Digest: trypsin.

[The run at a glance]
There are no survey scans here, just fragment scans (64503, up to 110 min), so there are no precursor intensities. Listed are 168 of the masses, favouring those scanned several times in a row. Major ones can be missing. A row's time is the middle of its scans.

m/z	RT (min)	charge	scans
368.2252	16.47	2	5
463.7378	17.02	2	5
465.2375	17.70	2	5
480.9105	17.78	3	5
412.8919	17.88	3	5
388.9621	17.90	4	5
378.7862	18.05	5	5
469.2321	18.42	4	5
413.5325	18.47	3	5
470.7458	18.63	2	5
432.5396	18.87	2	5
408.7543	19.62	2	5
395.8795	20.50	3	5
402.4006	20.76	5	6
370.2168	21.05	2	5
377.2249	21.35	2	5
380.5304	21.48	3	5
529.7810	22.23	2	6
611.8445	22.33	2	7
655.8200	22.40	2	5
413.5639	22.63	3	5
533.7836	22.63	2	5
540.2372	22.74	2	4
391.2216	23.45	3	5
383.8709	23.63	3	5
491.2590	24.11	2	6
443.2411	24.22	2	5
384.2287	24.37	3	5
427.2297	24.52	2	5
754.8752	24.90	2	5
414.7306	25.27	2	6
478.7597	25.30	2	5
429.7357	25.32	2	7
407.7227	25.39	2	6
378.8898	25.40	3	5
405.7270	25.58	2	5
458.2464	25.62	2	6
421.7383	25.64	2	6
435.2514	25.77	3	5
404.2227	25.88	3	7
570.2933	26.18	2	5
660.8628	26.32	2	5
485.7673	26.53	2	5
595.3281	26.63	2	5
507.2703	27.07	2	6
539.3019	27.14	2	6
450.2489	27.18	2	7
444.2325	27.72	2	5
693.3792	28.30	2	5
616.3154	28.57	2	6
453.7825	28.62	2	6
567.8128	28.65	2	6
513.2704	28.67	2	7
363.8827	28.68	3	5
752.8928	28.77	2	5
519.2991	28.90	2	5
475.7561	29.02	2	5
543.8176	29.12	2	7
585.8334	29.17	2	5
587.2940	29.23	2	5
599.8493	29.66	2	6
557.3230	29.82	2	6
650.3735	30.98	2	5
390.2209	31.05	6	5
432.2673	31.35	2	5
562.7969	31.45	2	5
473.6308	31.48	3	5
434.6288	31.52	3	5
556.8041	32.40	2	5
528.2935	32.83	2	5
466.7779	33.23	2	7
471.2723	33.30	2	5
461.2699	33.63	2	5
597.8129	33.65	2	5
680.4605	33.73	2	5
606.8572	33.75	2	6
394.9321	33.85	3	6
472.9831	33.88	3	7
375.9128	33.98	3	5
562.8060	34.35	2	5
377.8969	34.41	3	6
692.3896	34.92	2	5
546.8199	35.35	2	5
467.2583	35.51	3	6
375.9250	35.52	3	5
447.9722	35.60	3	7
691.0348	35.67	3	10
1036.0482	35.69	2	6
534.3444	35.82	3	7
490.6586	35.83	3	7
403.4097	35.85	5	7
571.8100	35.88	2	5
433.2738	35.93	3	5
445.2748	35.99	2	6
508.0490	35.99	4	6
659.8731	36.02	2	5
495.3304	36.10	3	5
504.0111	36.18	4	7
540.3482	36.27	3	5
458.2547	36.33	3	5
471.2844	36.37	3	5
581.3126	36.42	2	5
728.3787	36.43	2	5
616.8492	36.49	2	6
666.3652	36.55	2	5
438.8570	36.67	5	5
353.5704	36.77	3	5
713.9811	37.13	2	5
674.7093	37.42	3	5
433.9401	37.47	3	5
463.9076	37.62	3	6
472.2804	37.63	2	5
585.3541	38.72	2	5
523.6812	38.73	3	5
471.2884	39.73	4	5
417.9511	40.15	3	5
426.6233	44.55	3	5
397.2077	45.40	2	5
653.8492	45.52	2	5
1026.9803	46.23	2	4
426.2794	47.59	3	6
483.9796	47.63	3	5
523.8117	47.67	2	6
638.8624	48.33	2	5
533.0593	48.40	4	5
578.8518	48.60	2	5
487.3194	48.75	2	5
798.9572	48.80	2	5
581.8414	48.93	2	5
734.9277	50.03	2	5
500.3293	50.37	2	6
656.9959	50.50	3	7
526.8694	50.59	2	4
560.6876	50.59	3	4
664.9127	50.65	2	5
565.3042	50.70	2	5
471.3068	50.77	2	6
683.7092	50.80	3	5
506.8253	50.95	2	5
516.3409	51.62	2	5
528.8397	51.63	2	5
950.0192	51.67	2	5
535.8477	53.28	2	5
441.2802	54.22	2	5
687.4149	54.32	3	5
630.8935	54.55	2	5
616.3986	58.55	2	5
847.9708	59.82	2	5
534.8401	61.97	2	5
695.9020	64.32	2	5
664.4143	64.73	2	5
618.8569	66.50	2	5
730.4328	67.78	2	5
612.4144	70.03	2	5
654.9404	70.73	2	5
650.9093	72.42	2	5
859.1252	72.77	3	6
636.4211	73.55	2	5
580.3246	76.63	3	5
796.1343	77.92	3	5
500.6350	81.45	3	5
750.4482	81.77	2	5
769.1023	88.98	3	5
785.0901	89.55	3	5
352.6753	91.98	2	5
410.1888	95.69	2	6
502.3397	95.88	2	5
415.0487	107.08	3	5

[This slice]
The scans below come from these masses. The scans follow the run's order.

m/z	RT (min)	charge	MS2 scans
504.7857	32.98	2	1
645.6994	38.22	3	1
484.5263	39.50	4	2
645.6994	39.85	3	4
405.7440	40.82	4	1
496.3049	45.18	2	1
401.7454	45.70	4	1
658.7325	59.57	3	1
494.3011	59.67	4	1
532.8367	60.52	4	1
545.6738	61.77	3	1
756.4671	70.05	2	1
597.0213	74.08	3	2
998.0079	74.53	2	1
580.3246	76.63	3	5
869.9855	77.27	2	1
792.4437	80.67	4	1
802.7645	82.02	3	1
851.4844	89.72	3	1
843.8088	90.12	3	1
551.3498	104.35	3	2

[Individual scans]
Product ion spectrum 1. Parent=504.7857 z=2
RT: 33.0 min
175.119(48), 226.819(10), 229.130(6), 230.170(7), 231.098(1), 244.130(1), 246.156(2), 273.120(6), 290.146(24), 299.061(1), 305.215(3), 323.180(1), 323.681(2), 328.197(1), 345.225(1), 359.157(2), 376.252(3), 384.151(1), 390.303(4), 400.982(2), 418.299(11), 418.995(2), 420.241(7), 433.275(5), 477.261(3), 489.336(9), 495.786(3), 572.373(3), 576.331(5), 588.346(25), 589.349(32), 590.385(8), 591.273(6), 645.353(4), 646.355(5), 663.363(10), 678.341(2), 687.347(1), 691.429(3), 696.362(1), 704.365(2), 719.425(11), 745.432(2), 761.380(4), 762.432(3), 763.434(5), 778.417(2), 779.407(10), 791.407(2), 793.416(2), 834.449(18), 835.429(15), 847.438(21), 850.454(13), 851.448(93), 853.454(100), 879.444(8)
Peaks accounted for: none
Hits: no reliable match

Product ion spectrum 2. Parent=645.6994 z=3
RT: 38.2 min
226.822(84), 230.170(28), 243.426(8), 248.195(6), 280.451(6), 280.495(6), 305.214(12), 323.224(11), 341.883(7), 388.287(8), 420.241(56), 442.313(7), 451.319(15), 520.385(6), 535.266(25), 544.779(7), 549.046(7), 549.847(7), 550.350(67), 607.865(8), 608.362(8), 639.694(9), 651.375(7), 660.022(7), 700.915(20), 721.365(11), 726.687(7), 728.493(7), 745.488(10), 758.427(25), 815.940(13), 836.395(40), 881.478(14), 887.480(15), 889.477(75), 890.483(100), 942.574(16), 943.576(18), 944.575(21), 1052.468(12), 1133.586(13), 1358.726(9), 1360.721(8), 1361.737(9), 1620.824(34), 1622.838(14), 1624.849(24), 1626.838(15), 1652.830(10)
Peaks accounted for: y1 451.319 | y2++ 442.313 | y4++ 550.350 | y5++ 607.865 | y6++ 651.375 | y7++ 700.915 | y8++ 758.427 | b1 420.241 | b2 535.266 | b4 721.365 | b5 836.395 | b7 1052.468 | precursor-H2O+++ 639.694 | intact tag 305.214 | y5++ M+1 608.362
Hits:
- (+304.21)-N(+0.98)DVSDSEK(+304.21)K(+304.21) (confidence 99%)

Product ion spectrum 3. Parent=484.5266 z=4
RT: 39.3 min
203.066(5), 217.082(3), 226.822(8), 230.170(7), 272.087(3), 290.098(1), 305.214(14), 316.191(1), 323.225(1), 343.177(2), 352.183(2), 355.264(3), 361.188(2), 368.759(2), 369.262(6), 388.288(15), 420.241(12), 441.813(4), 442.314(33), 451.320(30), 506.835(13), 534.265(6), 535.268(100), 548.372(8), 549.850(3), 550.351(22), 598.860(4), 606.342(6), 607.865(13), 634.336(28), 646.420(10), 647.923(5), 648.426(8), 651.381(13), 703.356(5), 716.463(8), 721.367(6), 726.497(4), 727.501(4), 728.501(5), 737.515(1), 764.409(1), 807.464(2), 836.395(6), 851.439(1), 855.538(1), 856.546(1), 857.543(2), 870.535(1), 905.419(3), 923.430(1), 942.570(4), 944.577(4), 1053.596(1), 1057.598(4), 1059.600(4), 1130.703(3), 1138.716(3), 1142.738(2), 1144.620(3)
The same neutral mass as scan 2, at another charge. Shared peaks include scan 2's b2, b4, b5, y1, y2++, y4++, y5++ and y6++.
Peaks accounted for: y1 451.320 | y2++ 442.314 | y3++ 506.835 | y4++ 550.351 | y5++ 607.865 | y6++ 651.381 | b1 420.241 | b2 535.268 | b3 634.336 | b4 721.367 | b5 836.395 | b6 923.430 | y5-H2O++ 598.860 | b4-H2O 703.356 | b6-H2O 905.419 | a3 606.342 | int(SD) 203.066 | int(SE) 217.082 | int(SDS-H2O) 272.087 | int(SDS) 290.098 | int(DSEK(+304.21)) 764.409 | intact tag 305.214
Hits:
- (+304.21)-N(+0.98)DVSDSEK(+304.21)K(+304.21) (confidence 99%)

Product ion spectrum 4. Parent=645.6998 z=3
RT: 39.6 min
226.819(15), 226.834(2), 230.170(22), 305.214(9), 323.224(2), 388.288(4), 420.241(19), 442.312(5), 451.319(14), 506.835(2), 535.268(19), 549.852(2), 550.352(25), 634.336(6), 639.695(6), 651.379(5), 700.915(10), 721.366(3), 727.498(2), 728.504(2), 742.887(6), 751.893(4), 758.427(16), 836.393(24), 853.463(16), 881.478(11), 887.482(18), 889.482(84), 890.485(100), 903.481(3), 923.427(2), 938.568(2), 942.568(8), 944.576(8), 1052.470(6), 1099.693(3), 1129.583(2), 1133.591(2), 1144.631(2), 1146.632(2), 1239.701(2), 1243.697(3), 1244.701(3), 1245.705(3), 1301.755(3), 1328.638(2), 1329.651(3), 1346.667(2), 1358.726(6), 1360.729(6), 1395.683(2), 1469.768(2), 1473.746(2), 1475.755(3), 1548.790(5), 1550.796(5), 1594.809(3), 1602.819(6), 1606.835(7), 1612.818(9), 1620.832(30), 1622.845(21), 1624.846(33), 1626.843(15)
Same neutral mass as scan 3, in a different charge state and at about the same time. The peaks in common include scan 3's b4, b5, b6, y1, y2++, y3++, y4++ and y6++.
Peaks accounted for: y1 451.319 | y2++ 442.312 | y3++ 506.835 | y4 1099.693 | y4++ 550.352 | y6 1301.755 | y6++ 651.379 | y7++ 700.915 | y8++ 758.427 | b1 420.241 | b2 535.268 | b3 634.336 | b4 721.366 | b5 836.393 | b6 923.427 | b7 1052.470 | b8++ 742.887 | precursor-H2O+++ 639.695 | intact tag 305.214
Hits:
- (+304.21)-N(+0.98)DVSDSEK(+304.21)K(+304.21) (confidence 99%)

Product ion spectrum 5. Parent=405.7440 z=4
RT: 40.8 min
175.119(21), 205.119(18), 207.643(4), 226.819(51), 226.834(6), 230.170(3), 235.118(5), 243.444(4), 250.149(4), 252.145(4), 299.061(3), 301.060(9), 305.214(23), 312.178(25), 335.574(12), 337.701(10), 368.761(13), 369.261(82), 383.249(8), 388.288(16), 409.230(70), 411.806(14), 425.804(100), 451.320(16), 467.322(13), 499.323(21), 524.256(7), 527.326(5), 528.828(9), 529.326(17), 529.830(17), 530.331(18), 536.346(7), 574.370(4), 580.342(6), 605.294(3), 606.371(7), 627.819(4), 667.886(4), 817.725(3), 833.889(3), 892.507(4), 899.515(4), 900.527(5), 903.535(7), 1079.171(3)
Peaks accounted for: y1 175.119 | y2 312.178 | y3 409.230 | y3++ 205.119 | y4 524.256 | b1++ 369.261 | b2++ 425.804 | b3++ 499.323 | b5++ 606.371 | int(PH) 235.118 | intact tag 305.214
Hits:
- (+304.21)-K(+304.21)LM(+15.99)VDPHR (confidence 99%)

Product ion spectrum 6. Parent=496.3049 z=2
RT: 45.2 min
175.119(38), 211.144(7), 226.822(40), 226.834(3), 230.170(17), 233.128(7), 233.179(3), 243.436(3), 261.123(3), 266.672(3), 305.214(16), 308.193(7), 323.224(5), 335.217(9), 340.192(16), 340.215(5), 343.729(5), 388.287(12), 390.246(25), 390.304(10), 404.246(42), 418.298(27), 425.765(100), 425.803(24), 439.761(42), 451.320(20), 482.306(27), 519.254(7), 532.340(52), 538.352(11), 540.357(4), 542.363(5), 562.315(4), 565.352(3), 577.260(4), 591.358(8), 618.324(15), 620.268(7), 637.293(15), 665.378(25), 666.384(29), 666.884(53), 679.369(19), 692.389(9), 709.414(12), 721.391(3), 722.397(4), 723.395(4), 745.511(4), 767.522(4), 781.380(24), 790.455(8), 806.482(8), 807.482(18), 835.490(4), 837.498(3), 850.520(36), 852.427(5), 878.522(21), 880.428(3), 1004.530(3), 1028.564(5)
Peaks accounted for: none
Hits: none found

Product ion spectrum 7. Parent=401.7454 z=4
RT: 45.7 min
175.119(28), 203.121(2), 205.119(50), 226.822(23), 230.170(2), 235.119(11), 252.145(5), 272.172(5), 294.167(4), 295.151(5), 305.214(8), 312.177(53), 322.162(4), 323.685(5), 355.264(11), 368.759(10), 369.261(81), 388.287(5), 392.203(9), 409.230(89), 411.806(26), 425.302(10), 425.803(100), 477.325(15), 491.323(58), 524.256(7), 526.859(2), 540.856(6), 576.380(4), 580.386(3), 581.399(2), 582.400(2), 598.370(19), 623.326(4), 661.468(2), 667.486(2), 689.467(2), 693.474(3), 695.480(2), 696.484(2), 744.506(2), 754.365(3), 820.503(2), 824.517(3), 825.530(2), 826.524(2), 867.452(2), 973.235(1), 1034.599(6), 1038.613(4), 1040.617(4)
Against scan 5, the neutral mass is about 15.99 Da lighter. The peaks in common include scan 5's b1++, b2++, y1, y2, y3, y3++ and y4. Shifted by that mass, divided by the ion's charge: that scan's b3++ to 491.323, b5++ to 598.370.
Peaks accounted for: y1 175.119 | y2 312.177 | y3 409.230 | y3++ 205.119 | y4 524.256 | y5 623.326 | y6 754.365 | y7 867.452 | b1++ 369.261 | b2++ 425.803 | b3++ 491.323 | b4++ 540.856 | b5++ 598.370 | y2-H2O 294.167 | y2-NH3 295.151 | y3-NH3 392.203 | int(PH) 235.119 | intact tag 305.214
Hits:
- (+304.21)-K(+304.21)LMVDPHR (confidence 99%)

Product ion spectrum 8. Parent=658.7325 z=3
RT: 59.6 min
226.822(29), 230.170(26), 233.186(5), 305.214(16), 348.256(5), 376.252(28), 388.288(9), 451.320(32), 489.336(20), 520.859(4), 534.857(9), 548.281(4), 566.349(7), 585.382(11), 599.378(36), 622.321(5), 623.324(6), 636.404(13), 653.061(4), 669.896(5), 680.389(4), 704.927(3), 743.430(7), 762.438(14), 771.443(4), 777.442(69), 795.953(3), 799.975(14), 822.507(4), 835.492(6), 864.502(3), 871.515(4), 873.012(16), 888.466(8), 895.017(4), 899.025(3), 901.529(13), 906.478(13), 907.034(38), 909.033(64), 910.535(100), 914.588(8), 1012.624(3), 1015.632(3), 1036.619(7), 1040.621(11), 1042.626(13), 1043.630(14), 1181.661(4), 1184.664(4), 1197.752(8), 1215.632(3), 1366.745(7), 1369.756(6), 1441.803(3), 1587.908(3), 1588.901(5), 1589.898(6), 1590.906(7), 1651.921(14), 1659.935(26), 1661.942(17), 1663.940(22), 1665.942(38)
Peaks accounted for: y1 451.320 | y2 566.349 | y3 680.389 | y4 777.442 | y5 906.478 | y6++ 669.896 | y7++ 743.430 | y8++ 799.975 | b1 376.252 | b2 489.336 | b3 636.404 | b4++ 534.857 | b5 1197.752 | b5++ 599.378 | b7++ 704.927 | b8++ 762.438 | y5-H2O 888.466 | a1 348.256 | precursor-NH3+++ 653.061 | int(LFK(+304.21)E) 822.507 | intact tag 305.214
Hits:
- (+304.21)-ALFK(+304.21)EPNDK(+304.21) (confidence 99%)

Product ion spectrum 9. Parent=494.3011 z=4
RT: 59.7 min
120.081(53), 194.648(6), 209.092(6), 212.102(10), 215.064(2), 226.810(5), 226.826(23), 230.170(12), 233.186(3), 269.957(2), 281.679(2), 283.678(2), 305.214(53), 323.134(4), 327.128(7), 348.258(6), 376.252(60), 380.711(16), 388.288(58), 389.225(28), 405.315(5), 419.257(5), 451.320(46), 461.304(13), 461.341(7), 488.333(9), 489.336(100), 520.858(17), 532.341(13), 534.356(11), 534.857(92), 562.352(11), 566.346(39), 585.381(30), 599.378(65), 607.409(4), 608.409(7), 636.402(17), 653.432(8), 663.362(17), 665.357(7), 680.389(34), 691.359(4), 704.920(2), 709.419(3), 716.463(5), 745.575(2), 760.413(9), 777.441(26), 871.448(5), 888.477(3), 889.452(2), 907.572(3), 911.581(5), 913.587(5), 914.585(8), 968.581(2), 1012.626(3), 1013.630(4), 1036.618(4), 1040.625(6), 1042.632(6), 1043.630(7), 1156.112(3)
Same neutral mass as scan 8, in a different charge state and at about the same time. Recurring here: scan 8's b3, b4++, b5++, b7++, y1, y2, y3 and y4.
Peaks accounted for: y1 451.320 | y2 566.346 | y2++ 283.678 | y3 680.389 | y4 777.441 | y4++ 389.225 | b1 376.252 | b2 489.336 | b3 636.402 | b4++ 534.857 | b5++ 599.378 | b7++ 704.920 | y3-NH3 663.362 | y4-NH3 760.413 | y4-NH3++ 380.711 | y5-H2O 888.477 | y5-NH3 889.452 | a1 348.258 | a2 461.341 | a3 608.409 | int(PN) 212.102 | int(PND) 327.128 | int(K(+304.21)E-CO) 534.356 | int(K(+304.21)E) 562.352 | int(FK(+304.21)E) 709.419 | immonium F 120.081 | intact tag 305.214
Hits:
- (+304.21)-ALFK(+304.21)EPNDK(+304.21) (confidence 99%)

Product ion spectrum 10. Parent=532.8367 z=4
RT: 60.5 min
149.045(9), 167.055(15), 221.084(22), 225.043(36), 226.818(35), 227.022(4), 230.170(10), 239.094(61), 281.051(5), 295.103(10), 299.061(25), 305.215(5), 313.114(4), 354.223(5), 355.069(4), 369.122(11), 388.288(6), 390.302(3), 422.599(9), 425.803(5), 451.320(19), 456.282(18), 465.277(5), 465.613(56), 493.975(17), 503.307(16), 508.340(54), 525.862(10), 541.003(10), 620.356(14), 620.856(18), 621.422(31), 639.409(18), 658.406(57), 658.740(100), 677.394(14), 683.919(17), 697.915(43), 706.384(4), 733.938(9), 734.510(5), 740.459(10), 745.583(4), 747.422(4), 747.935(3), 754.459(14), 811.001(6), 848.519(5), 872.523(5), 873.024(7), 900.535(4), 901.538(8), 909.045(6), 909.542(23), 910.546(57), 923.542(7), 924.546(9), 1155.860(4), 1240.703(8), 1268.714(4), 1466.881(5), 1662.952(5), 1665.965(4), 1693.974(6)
Peaks accounted for: y1 451.320 | y2 508.340 | y3 621.422 | y4 734.510 | b6+++ 422.599 | b7++ 697.915 | b7+++ 465.613 | b8++ 754.459 | b8+++ 503.307 | b9++ 811.001 | b9+++ 541.003 | intact tag 305.215
Hits:
- (+304.21)-RGK(+304.21)SVEEILGK(+304.21) (confidence 98%)

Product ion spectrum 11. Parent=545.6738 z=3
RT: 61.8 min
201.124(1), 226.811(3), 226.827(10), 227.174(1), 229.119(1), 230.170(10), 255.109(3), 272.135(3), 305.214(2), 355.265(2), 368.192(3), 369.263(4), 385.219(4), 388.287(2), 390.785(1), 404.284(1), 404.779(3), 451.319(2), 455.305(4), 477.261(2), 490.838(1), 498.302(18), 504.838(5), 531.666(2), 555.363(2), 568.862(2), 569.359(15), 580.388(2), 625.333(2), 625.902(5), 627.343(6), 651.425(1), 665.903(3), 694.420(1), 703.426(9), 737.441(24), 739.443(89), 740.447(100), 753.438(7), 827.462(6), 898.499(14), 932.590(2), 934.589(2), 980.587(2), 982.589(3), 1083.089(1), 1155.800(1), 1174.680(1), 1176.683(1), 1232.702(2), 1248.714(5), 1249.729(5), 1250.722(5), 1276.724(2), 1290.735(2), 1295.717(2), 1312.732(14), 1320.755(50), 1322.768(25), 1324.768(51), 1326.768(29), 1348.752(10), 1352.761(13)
Peaks accounted for: y2 272.135 | y3 385.219 | y4 498.302 | y5 627.343 | y7 827.462 | y8 898.499 | b1++ 369.263 | b2++ 404.779 | b3++ 455.305 | b4++ 504.838 | b5++ 569.359 | b6++ 625.902 | y2-NH3 255.109 | y3-NH3 368.192 | intact tag 305.214
Hits:
- (+304.21)-K(+304.21)ATVELLN(-17.03)R (confidence 75%)

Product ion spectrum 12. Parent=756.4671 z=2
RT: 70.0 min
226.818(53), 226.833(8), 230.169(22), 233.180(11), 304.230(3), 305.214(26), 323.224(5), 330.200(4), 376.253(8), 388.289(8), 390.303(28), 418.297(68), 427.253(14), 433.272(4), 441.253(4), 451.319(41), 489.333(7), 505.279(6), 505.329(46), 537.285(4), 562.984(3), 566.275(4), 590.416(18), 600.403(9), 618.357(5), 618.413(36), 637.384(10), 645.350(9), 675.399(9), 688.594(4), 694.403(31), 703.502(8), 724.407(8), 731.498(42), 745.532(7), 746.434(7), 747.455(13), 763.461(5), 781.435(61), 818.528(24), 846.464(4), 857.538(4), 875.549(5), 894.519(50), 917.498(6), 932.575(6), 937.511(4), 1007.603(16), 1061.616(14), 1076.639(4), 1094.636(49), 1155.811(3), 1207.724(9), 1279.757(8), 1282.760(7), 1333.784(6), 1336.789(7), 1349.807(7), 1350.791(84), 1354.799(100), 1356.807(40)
Peaks accounted for: y1 451.319 | y3 637.384 | y4 694.403 | y5 781.435 | y6 894.519 | y7 1007.603 | y8 1094.636 | b1 418.297 | b2 505.329 | b3 618.413 | b4 731.498 | b5 818.528 | b6 875.549 | b7 932.575 | b8 1061.616 | b3-H2O 600.403 | b6-H2O 857.538 | a1 390.303 | a3 590.416 | a4 703.502 | precursor-H2O++ 747.455 | intact tag 305.214
Hits:
- (+304.21)-ISILSGGEK(+304.21) (confidence 99%)

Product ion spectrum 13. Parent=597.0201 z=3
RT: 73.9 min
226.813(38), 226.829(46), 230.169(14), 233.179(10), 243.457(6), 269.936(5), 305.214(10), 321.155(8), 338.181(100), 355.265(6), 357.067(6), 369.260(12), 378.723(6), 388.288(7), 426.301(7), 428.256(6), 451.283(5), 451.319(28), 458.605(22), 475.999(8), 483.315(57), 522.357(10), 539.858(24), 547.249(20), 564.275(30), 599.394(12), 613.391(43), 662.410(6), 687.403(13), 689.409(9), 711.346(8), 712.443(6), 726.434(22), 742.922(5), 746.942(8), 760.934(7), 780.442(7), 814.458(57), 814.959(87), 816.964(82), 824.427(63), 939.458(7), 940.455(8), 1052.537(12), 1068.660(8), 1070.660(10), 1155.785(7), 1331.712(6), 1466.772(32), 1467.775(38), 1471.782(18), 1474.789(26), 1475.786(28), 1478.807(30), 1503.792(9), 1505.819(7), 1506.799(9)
Peaks accounted for: y2 338.181 | y4 564.275 | y5 711.346 | y6 824.427 | y7 939.458 | y8 1052.537 | b1++ 369.260 | b3++ 483.315 | b4++ 539.858 | b5++ 613.391 | b7++ 726.434 | y2-NH3 321.155 | y4-NH3 547.249 | intact tag 305.214 | y7 M+1 940.455
Hits:
- (+304.21)-K(+304.21)LDLFPEYR (confidence 99%)

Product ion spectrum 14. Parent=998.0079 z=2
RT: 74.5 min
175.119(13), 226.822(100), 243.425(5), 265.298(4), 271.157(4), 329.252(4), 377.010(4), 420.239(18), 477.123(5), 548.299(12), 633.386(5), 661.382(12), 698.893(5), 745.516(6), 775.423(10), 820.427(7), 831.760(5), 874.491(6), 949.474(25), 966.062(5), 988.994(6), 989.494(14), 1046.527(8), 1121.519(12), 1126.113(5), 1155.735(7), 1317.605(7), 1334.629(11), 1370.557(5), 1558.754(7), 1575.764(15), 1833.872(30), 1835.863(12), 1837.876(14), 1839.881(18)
Peaks accounted for: y1 175.119 | y7 820.427 | y8 949.474 | y10 1121.519 | y12 1334.629 | y14 1575.764 | b1 420.239 | b2 548.299 | b3 661.382 | b4 775.423 | b5 874.491 | y12-NH3 1317.605 | y14-NH3 1558.754 | a3 633.386 | precursor-H2O++ 988.994 | precursor-NH3++ 989.494
Hits:
- (+304.21)-DQINVGDEFAQAIDR (confidence 99%)

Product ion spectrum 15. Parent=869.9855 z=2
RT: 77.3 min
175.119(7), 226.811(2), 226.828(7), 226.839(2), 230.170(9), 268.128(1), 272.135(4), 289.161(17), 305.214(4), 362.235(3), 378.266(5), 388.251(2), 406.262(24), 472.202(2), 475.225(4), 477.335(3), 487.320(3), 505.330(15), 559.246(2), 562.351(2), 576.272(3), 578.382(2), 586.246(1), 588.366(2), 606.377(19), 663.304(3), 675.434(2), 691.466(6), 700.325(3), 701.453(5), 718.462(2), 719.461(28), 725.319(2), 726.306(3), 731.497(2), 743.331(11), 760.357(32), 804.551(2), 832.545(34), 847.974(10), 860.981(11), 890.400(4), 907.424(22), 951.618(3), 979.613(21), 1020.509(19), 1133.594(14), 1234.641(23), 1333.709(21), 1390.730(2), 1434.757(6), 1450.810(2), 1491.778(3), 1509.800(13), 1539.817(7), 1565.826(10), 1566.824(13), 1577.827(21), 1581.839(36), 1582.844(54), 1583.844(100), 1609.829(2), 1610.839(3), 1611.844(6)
Peaks accounted for: y1 175.119 | y2 289.161 | y4 475.225 | y5 576.272 | y6 663.304 | y7 760.357 | y8 907.424 | y9 1020.509 | y10 1133.594 | y11 1234.641 | y12 1333.709 | b1 406.262 | b2 505.330 | b3 606.377 | b4 719.461 | b5 832.545 | b6 979.613 | b11 1450.810 | y2-NH3 272.135 | y5-NH3 559.246 | y7-NH3 743.331 | y8-NH3 890.400 | b2-H2O 487.320 | b3-H2O 588.366 | b4-H2O 701.453 | a1 378.266 | a2 477.335 | a3 578.382 | a4 691.466 | a5 804.551 | a6 951.618 | precursor-H2O++ 860.981 | int(PSTGE) 472.202 | int(PSTGEN) 586.246 | intact tag 305.214
Hits:
- (+304.21)-TVTLLFPSTGENR (confidence 99%)

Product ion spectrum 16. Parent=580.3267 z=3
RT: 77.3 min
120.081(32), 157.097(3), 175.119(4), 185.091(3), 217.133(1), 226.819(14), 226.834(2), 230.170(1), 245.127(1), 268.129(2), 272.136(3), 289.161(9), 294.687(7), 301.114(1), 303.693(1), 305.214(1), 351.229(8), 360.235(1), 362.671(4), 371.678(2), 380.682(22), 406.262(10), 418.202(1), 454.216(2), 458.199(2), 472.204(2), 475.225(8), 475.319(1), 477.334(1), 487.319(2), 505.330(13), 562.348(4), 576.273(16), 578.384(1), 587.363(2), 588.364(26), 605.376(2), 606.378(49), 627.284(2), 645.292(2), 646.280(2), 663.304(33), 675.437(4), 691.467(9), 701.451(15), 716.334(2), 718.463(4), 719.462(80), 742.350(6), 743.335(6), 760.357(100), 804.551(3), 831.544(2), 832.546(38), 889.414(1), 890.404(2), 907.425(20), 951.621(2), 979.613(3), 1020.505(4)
Same neutral mass as scan 15, in a different charge state and at about the same time. The peaks in common include scan 15's y1, y2, y4, y5, y6, y7, y8 and y9.
Peaks accounted for: y1 175.119 | y2 289.161 | y3 418.202 | y4 475.225 | y5 576.273 | y6 663.304 | y7 760.357 | y7++ 380.682 | y8 907.425 | y8++ 454.216 | y9 1020.505 | b1 406.262 | b2 505.330 | b3 606.378 | b4 719.462 | b5 832.546 | b6 979.613 | y2-NH3 272.136 | y4-NH3 458.199 | y6-H2O 645.292 | y6-NH3 646.280 | y7-H2O 742.350 | y7-NH3 743.335 | y7-H2O++ 371.678 | y8-H2O 889.414 | y8-NH3 890.404 | b2-H2O 487.319 | b3-H2O 588.364 | b4-H2O 701.451 | a2 477.334 | a3 578.384 | a4 691.467 | a5 804.551 | a6 951.621 | int(PS-CO) 157.097 | int(PS) 185.091 | int(FP-CO) 217.133 | int(FP) 245.127 | int(GEN) 301.114 | int(PSTGE) 472.204 | immonium F 120.081 | intact tag 305.214
Hits:
- (+304.21)-TVTLLFPSTGENR (confidence 99%)

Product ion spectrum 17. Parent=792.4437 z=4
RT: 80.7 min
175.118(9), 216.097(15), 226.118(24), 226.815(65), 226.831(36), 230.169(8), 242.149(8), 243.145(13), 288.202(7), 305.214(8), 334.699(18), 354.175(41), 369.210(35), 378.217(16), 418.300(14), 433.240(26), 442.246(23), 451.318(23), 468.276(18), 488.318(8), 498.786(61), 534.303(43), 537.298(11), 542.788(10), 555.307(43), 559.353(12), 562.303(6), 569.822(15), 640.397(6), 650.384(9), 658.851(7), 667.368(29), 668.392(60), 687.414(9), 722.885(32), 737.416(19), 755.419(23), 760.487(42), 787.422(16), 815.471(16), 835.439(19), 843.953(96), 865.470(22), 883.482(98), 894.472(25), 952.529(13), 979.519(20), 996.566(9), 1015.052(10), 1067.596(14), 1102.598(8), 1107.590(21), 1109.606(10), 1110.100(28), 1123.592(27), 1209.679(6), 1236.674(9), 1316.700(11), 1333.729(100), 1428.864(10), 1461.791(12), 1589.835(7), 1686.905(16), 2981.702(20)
Peaks accounted for: y1 175.118 | y2 288.202 | y4 488.318 | y5 559.353 | y6 687.414 | y7 815.471 | y8 952.529 | y10 1123.592 | y10++ 562.303 | y11 1236.674 | y12 1333.729 | y12++ 667.368 | y13 1461.791 | y14 1589.835 | y15 1686.905 | y15++ 843.953 | y16++ 894.472 | y18++ 979.519 | y19++ 1015.052 | b1 468.276 | b2 555.307 | b3 668.392 | b4 755.419 | b5 883.482 | b6 996.566 | b7 1067.596 | b9 1209.679 | y12-NH3 1316.700 | y12-NH3++ 658.851 | y13-NH3++ 722.885 | y15-NH3++ 835.439 | b2-H2O 537.298 | b3-H2O 650.384 | b4-H2O 737.416 | b5-H2O 865.470 | a3 640.397 | int(SQ) 216.097 | int(PQ) 226.118 | int(QL) 242.149 | int(PQQ) 354.175 | int(GLTP) 369.210 | intact tag 305.214
Hits:
- (+304.21)-YSISQLAAAGLTPQQPLGNHQQASLLR (confidence 90%)

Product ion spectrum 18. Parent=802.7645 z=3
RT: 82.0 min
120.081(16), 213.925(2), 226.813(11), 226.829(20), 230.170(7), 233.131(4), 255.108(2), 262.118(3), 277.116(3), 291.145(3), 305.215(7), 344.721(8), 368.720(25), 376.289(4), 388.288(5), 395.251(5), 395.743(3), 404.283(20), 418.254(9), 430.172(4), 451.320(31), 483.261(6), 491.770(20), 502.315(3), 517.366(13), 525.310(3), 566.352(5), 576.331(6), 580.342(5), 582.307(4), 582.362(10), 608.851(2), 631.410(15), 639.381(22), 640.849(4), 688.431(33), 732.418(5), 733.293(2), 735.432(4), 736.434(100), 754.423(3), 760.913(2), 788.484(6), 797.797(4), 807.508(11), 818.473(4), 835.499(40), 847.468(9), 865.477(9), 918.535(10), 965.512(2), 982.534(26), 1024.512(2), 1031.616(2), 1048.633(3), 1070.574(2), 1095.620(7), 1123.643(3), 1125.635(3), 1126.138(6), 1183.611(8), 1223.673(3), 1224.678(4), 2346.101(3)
Peaks accounted for: y1 451.320 | y2 582.362 | y3 639.381 | y4 736.434 | y4++ 368.720 | y5 865.477 | y9 1183.611 | b1 404.283 | b2 517.366 | b3 631.410 | b4 688.431 | b5 835.499 | b6 982.534 | b7 1095.620 | b8 1223.673 | y5-H2O 847.468 | b5-NH3 818.473 | b6-CH4SO 918.535 | b6-NH3 965.512 | b7-CH4SO 1031.616 | a1 376.289 | a5 807.508 | int(GGF) 262.118 | int(FE) 277.116 | immonium F 120.081 | intact tag 305.215 | b8 M+1 1224.678
Hits:
- (+304.21)-VINGFM(+15.99)IQGGGFEPGMK(+304.21) (confidence 99%)

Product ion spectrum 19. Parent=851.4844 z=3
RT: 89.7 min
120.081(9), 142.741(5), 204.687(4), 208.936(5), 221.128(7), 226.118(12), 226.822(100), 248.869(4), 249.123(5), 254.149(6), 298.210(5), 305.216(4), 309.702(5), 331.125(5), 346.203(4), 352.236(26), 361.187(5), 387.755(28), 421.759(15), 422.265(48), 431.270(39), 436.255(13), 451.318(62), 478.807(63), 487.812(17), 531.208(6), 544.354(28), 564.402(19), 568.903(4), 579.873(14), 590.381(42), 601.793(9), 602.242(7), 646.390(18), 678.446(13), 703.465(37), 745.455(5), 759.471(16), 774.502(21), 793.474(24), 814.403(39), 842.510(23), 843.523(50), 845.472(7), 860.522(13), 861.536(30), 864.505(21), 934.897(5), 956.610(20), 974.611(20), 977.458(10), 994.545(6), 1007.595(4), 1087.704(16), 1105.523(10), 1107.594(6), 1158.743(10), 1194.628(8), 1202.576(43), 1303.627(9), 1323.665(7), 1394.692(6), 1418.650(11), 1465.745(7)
Peaks accounted for: y1 451.318 | y2 564.402 | y3 678.446 | y4 793.474 | y5 864.505 | y7 1107.594 | y8 1194.628 | y9 1323.665 | y10 1394.692 | y11 1465.745 | b3 590.381 | b4 703.465 | b5 774.502 | b6 861.536 | b7 974.611 | b8 1087.704 | b9 1158.743 | b6-H2O 843.523 | b7-H2O 956.610 | precursor-H2O+++ 845.472 | int(LLA) 298.210 | int(ESN) 331.125
Hits:
- (+304.21)-SVVLASLLAAESNEADNLK(+304.21) (confidence 99%)

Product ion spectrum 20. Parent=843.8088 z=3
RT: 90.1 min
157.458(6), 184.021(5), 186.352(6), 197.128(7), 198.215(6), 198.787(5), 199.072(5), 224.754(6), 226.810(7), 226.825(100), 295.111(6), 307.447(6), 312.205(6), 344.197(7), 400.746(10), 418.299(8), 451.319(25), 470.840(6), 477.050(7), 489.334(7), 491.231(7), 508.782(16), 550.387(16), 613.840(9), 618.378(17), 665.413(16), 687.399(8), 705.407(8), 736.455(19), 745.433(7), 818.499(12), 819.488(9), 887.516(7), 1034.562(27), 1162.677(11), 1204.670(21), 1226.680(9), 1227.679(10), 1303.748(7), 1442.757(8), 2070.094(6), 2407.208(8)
Peaks accounted for: y1 451.319 | y2 550.387 | y3 665.413 | y4 736.455 | y8 1226.680 | y8++ 613.840 | b1 418.299 | b2 489.334 | b3 618.378 | b4 705.407 | b5 818.499 | b7 1034.562 | b9 1204.670 | b10 1303.748 | y5-CH4SO 819.488 | y8-CH4SO 1162.677 | b4-H2O 687.399 | b6-H2O 887.516 | int(VP) 197.128 | int(FM(+15.99)) 295.111 | int(PVF) 344.197 | int(PVFM(+15.99)) 491.231 | y8 M+1 1227.679
Hits:
- (+304.21)-LAESLSEIGVPVFM(+15.99)ADVK(+304.21) (confidence 99%)

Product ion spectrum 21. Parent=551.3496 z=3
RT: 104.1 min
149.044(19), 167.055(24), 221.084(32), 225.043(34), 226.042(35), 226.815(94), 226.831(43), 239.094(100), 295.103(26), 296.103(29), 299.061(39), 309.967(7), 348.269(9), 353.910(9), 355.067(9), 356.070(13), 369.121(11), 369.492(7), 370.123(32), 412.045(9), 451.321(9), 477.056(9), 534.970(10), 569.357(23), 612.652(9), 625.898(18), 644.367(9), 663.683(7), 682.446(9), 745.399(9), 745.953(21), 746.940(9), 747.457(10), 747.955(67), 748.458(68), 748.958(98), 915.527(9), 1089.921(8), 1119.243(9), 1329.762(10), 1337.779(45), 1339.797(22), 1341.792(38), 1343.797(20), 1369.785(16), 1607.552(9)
Peaks accounted for: y5 644.367 | y8 915.527 | b5++ 569.357 | b6++ 625.898 | b7++ 682.446
Hits:
- (+304.21)-K(+304.21)ATVELLNR (confidence 90%)

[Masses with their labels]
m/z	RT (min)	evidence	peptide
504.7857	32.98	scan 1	not assigned
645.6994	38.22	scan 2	(+304.21)-N(+0.98)DVSDSEK(+304.21)K(+304.21)
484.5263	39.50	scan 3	(+304.21)-N(+0.98)DVSDSEK(+304.21)K(+304.21)
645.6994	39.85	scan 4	(+304.21)-N(+0.98)DVSDSEK(+304.21)K(+304.21)
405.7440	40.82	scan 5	(+304.21)-K(+304.21)LM(+15.99)VDPHR
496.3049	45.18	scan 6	not assigned
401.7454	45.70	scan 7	(+304.21)-K(+304.21)LMVDPHR
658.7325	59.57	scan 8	(+304.21)-ALFK(+304.21)EPNDK(+304.21)
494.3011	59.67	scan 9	(+304.21)-ALFK(+304.21)EPNDK(+304.21)
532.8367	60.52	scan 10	(+304.21)-RGK(+304.21)SVEEILGK(+304.21)
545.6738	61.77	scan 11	(+304.21)-K(+304.21)ATVELLN(-17.03)R (uncertain)
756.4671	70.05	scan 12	(+304.21)-ISILSGGEK(+304.21)
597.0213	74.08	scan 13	(+304.21)-K(+304.21)LDLFPEYR
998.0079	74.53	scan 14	(+304.21)-DQINVGDEFAQAIDR
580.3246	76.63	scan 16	(+304.21)-TVTLLFPSTGENR
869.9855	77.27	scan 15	(+304.21)-TVTLLFPSTGENR
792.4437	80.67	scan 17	(+304.21)-YSISQLAAAGLTPQQPLGNHQQASLLR
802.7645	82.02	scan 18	(+304.21)-VINGFM(+15.99)IQGGGFEPGMK(+304.21)
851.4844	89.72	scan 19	(+304.21)-SVVLASLLAAESNEADNLK(+304.21)
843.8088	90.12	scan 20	(+304.21)-LAESLSEIGVPVFM(+15.99)ADVK(+304.21)
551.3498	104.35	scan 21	(+304.21)-K(+304.21)ATVELLNR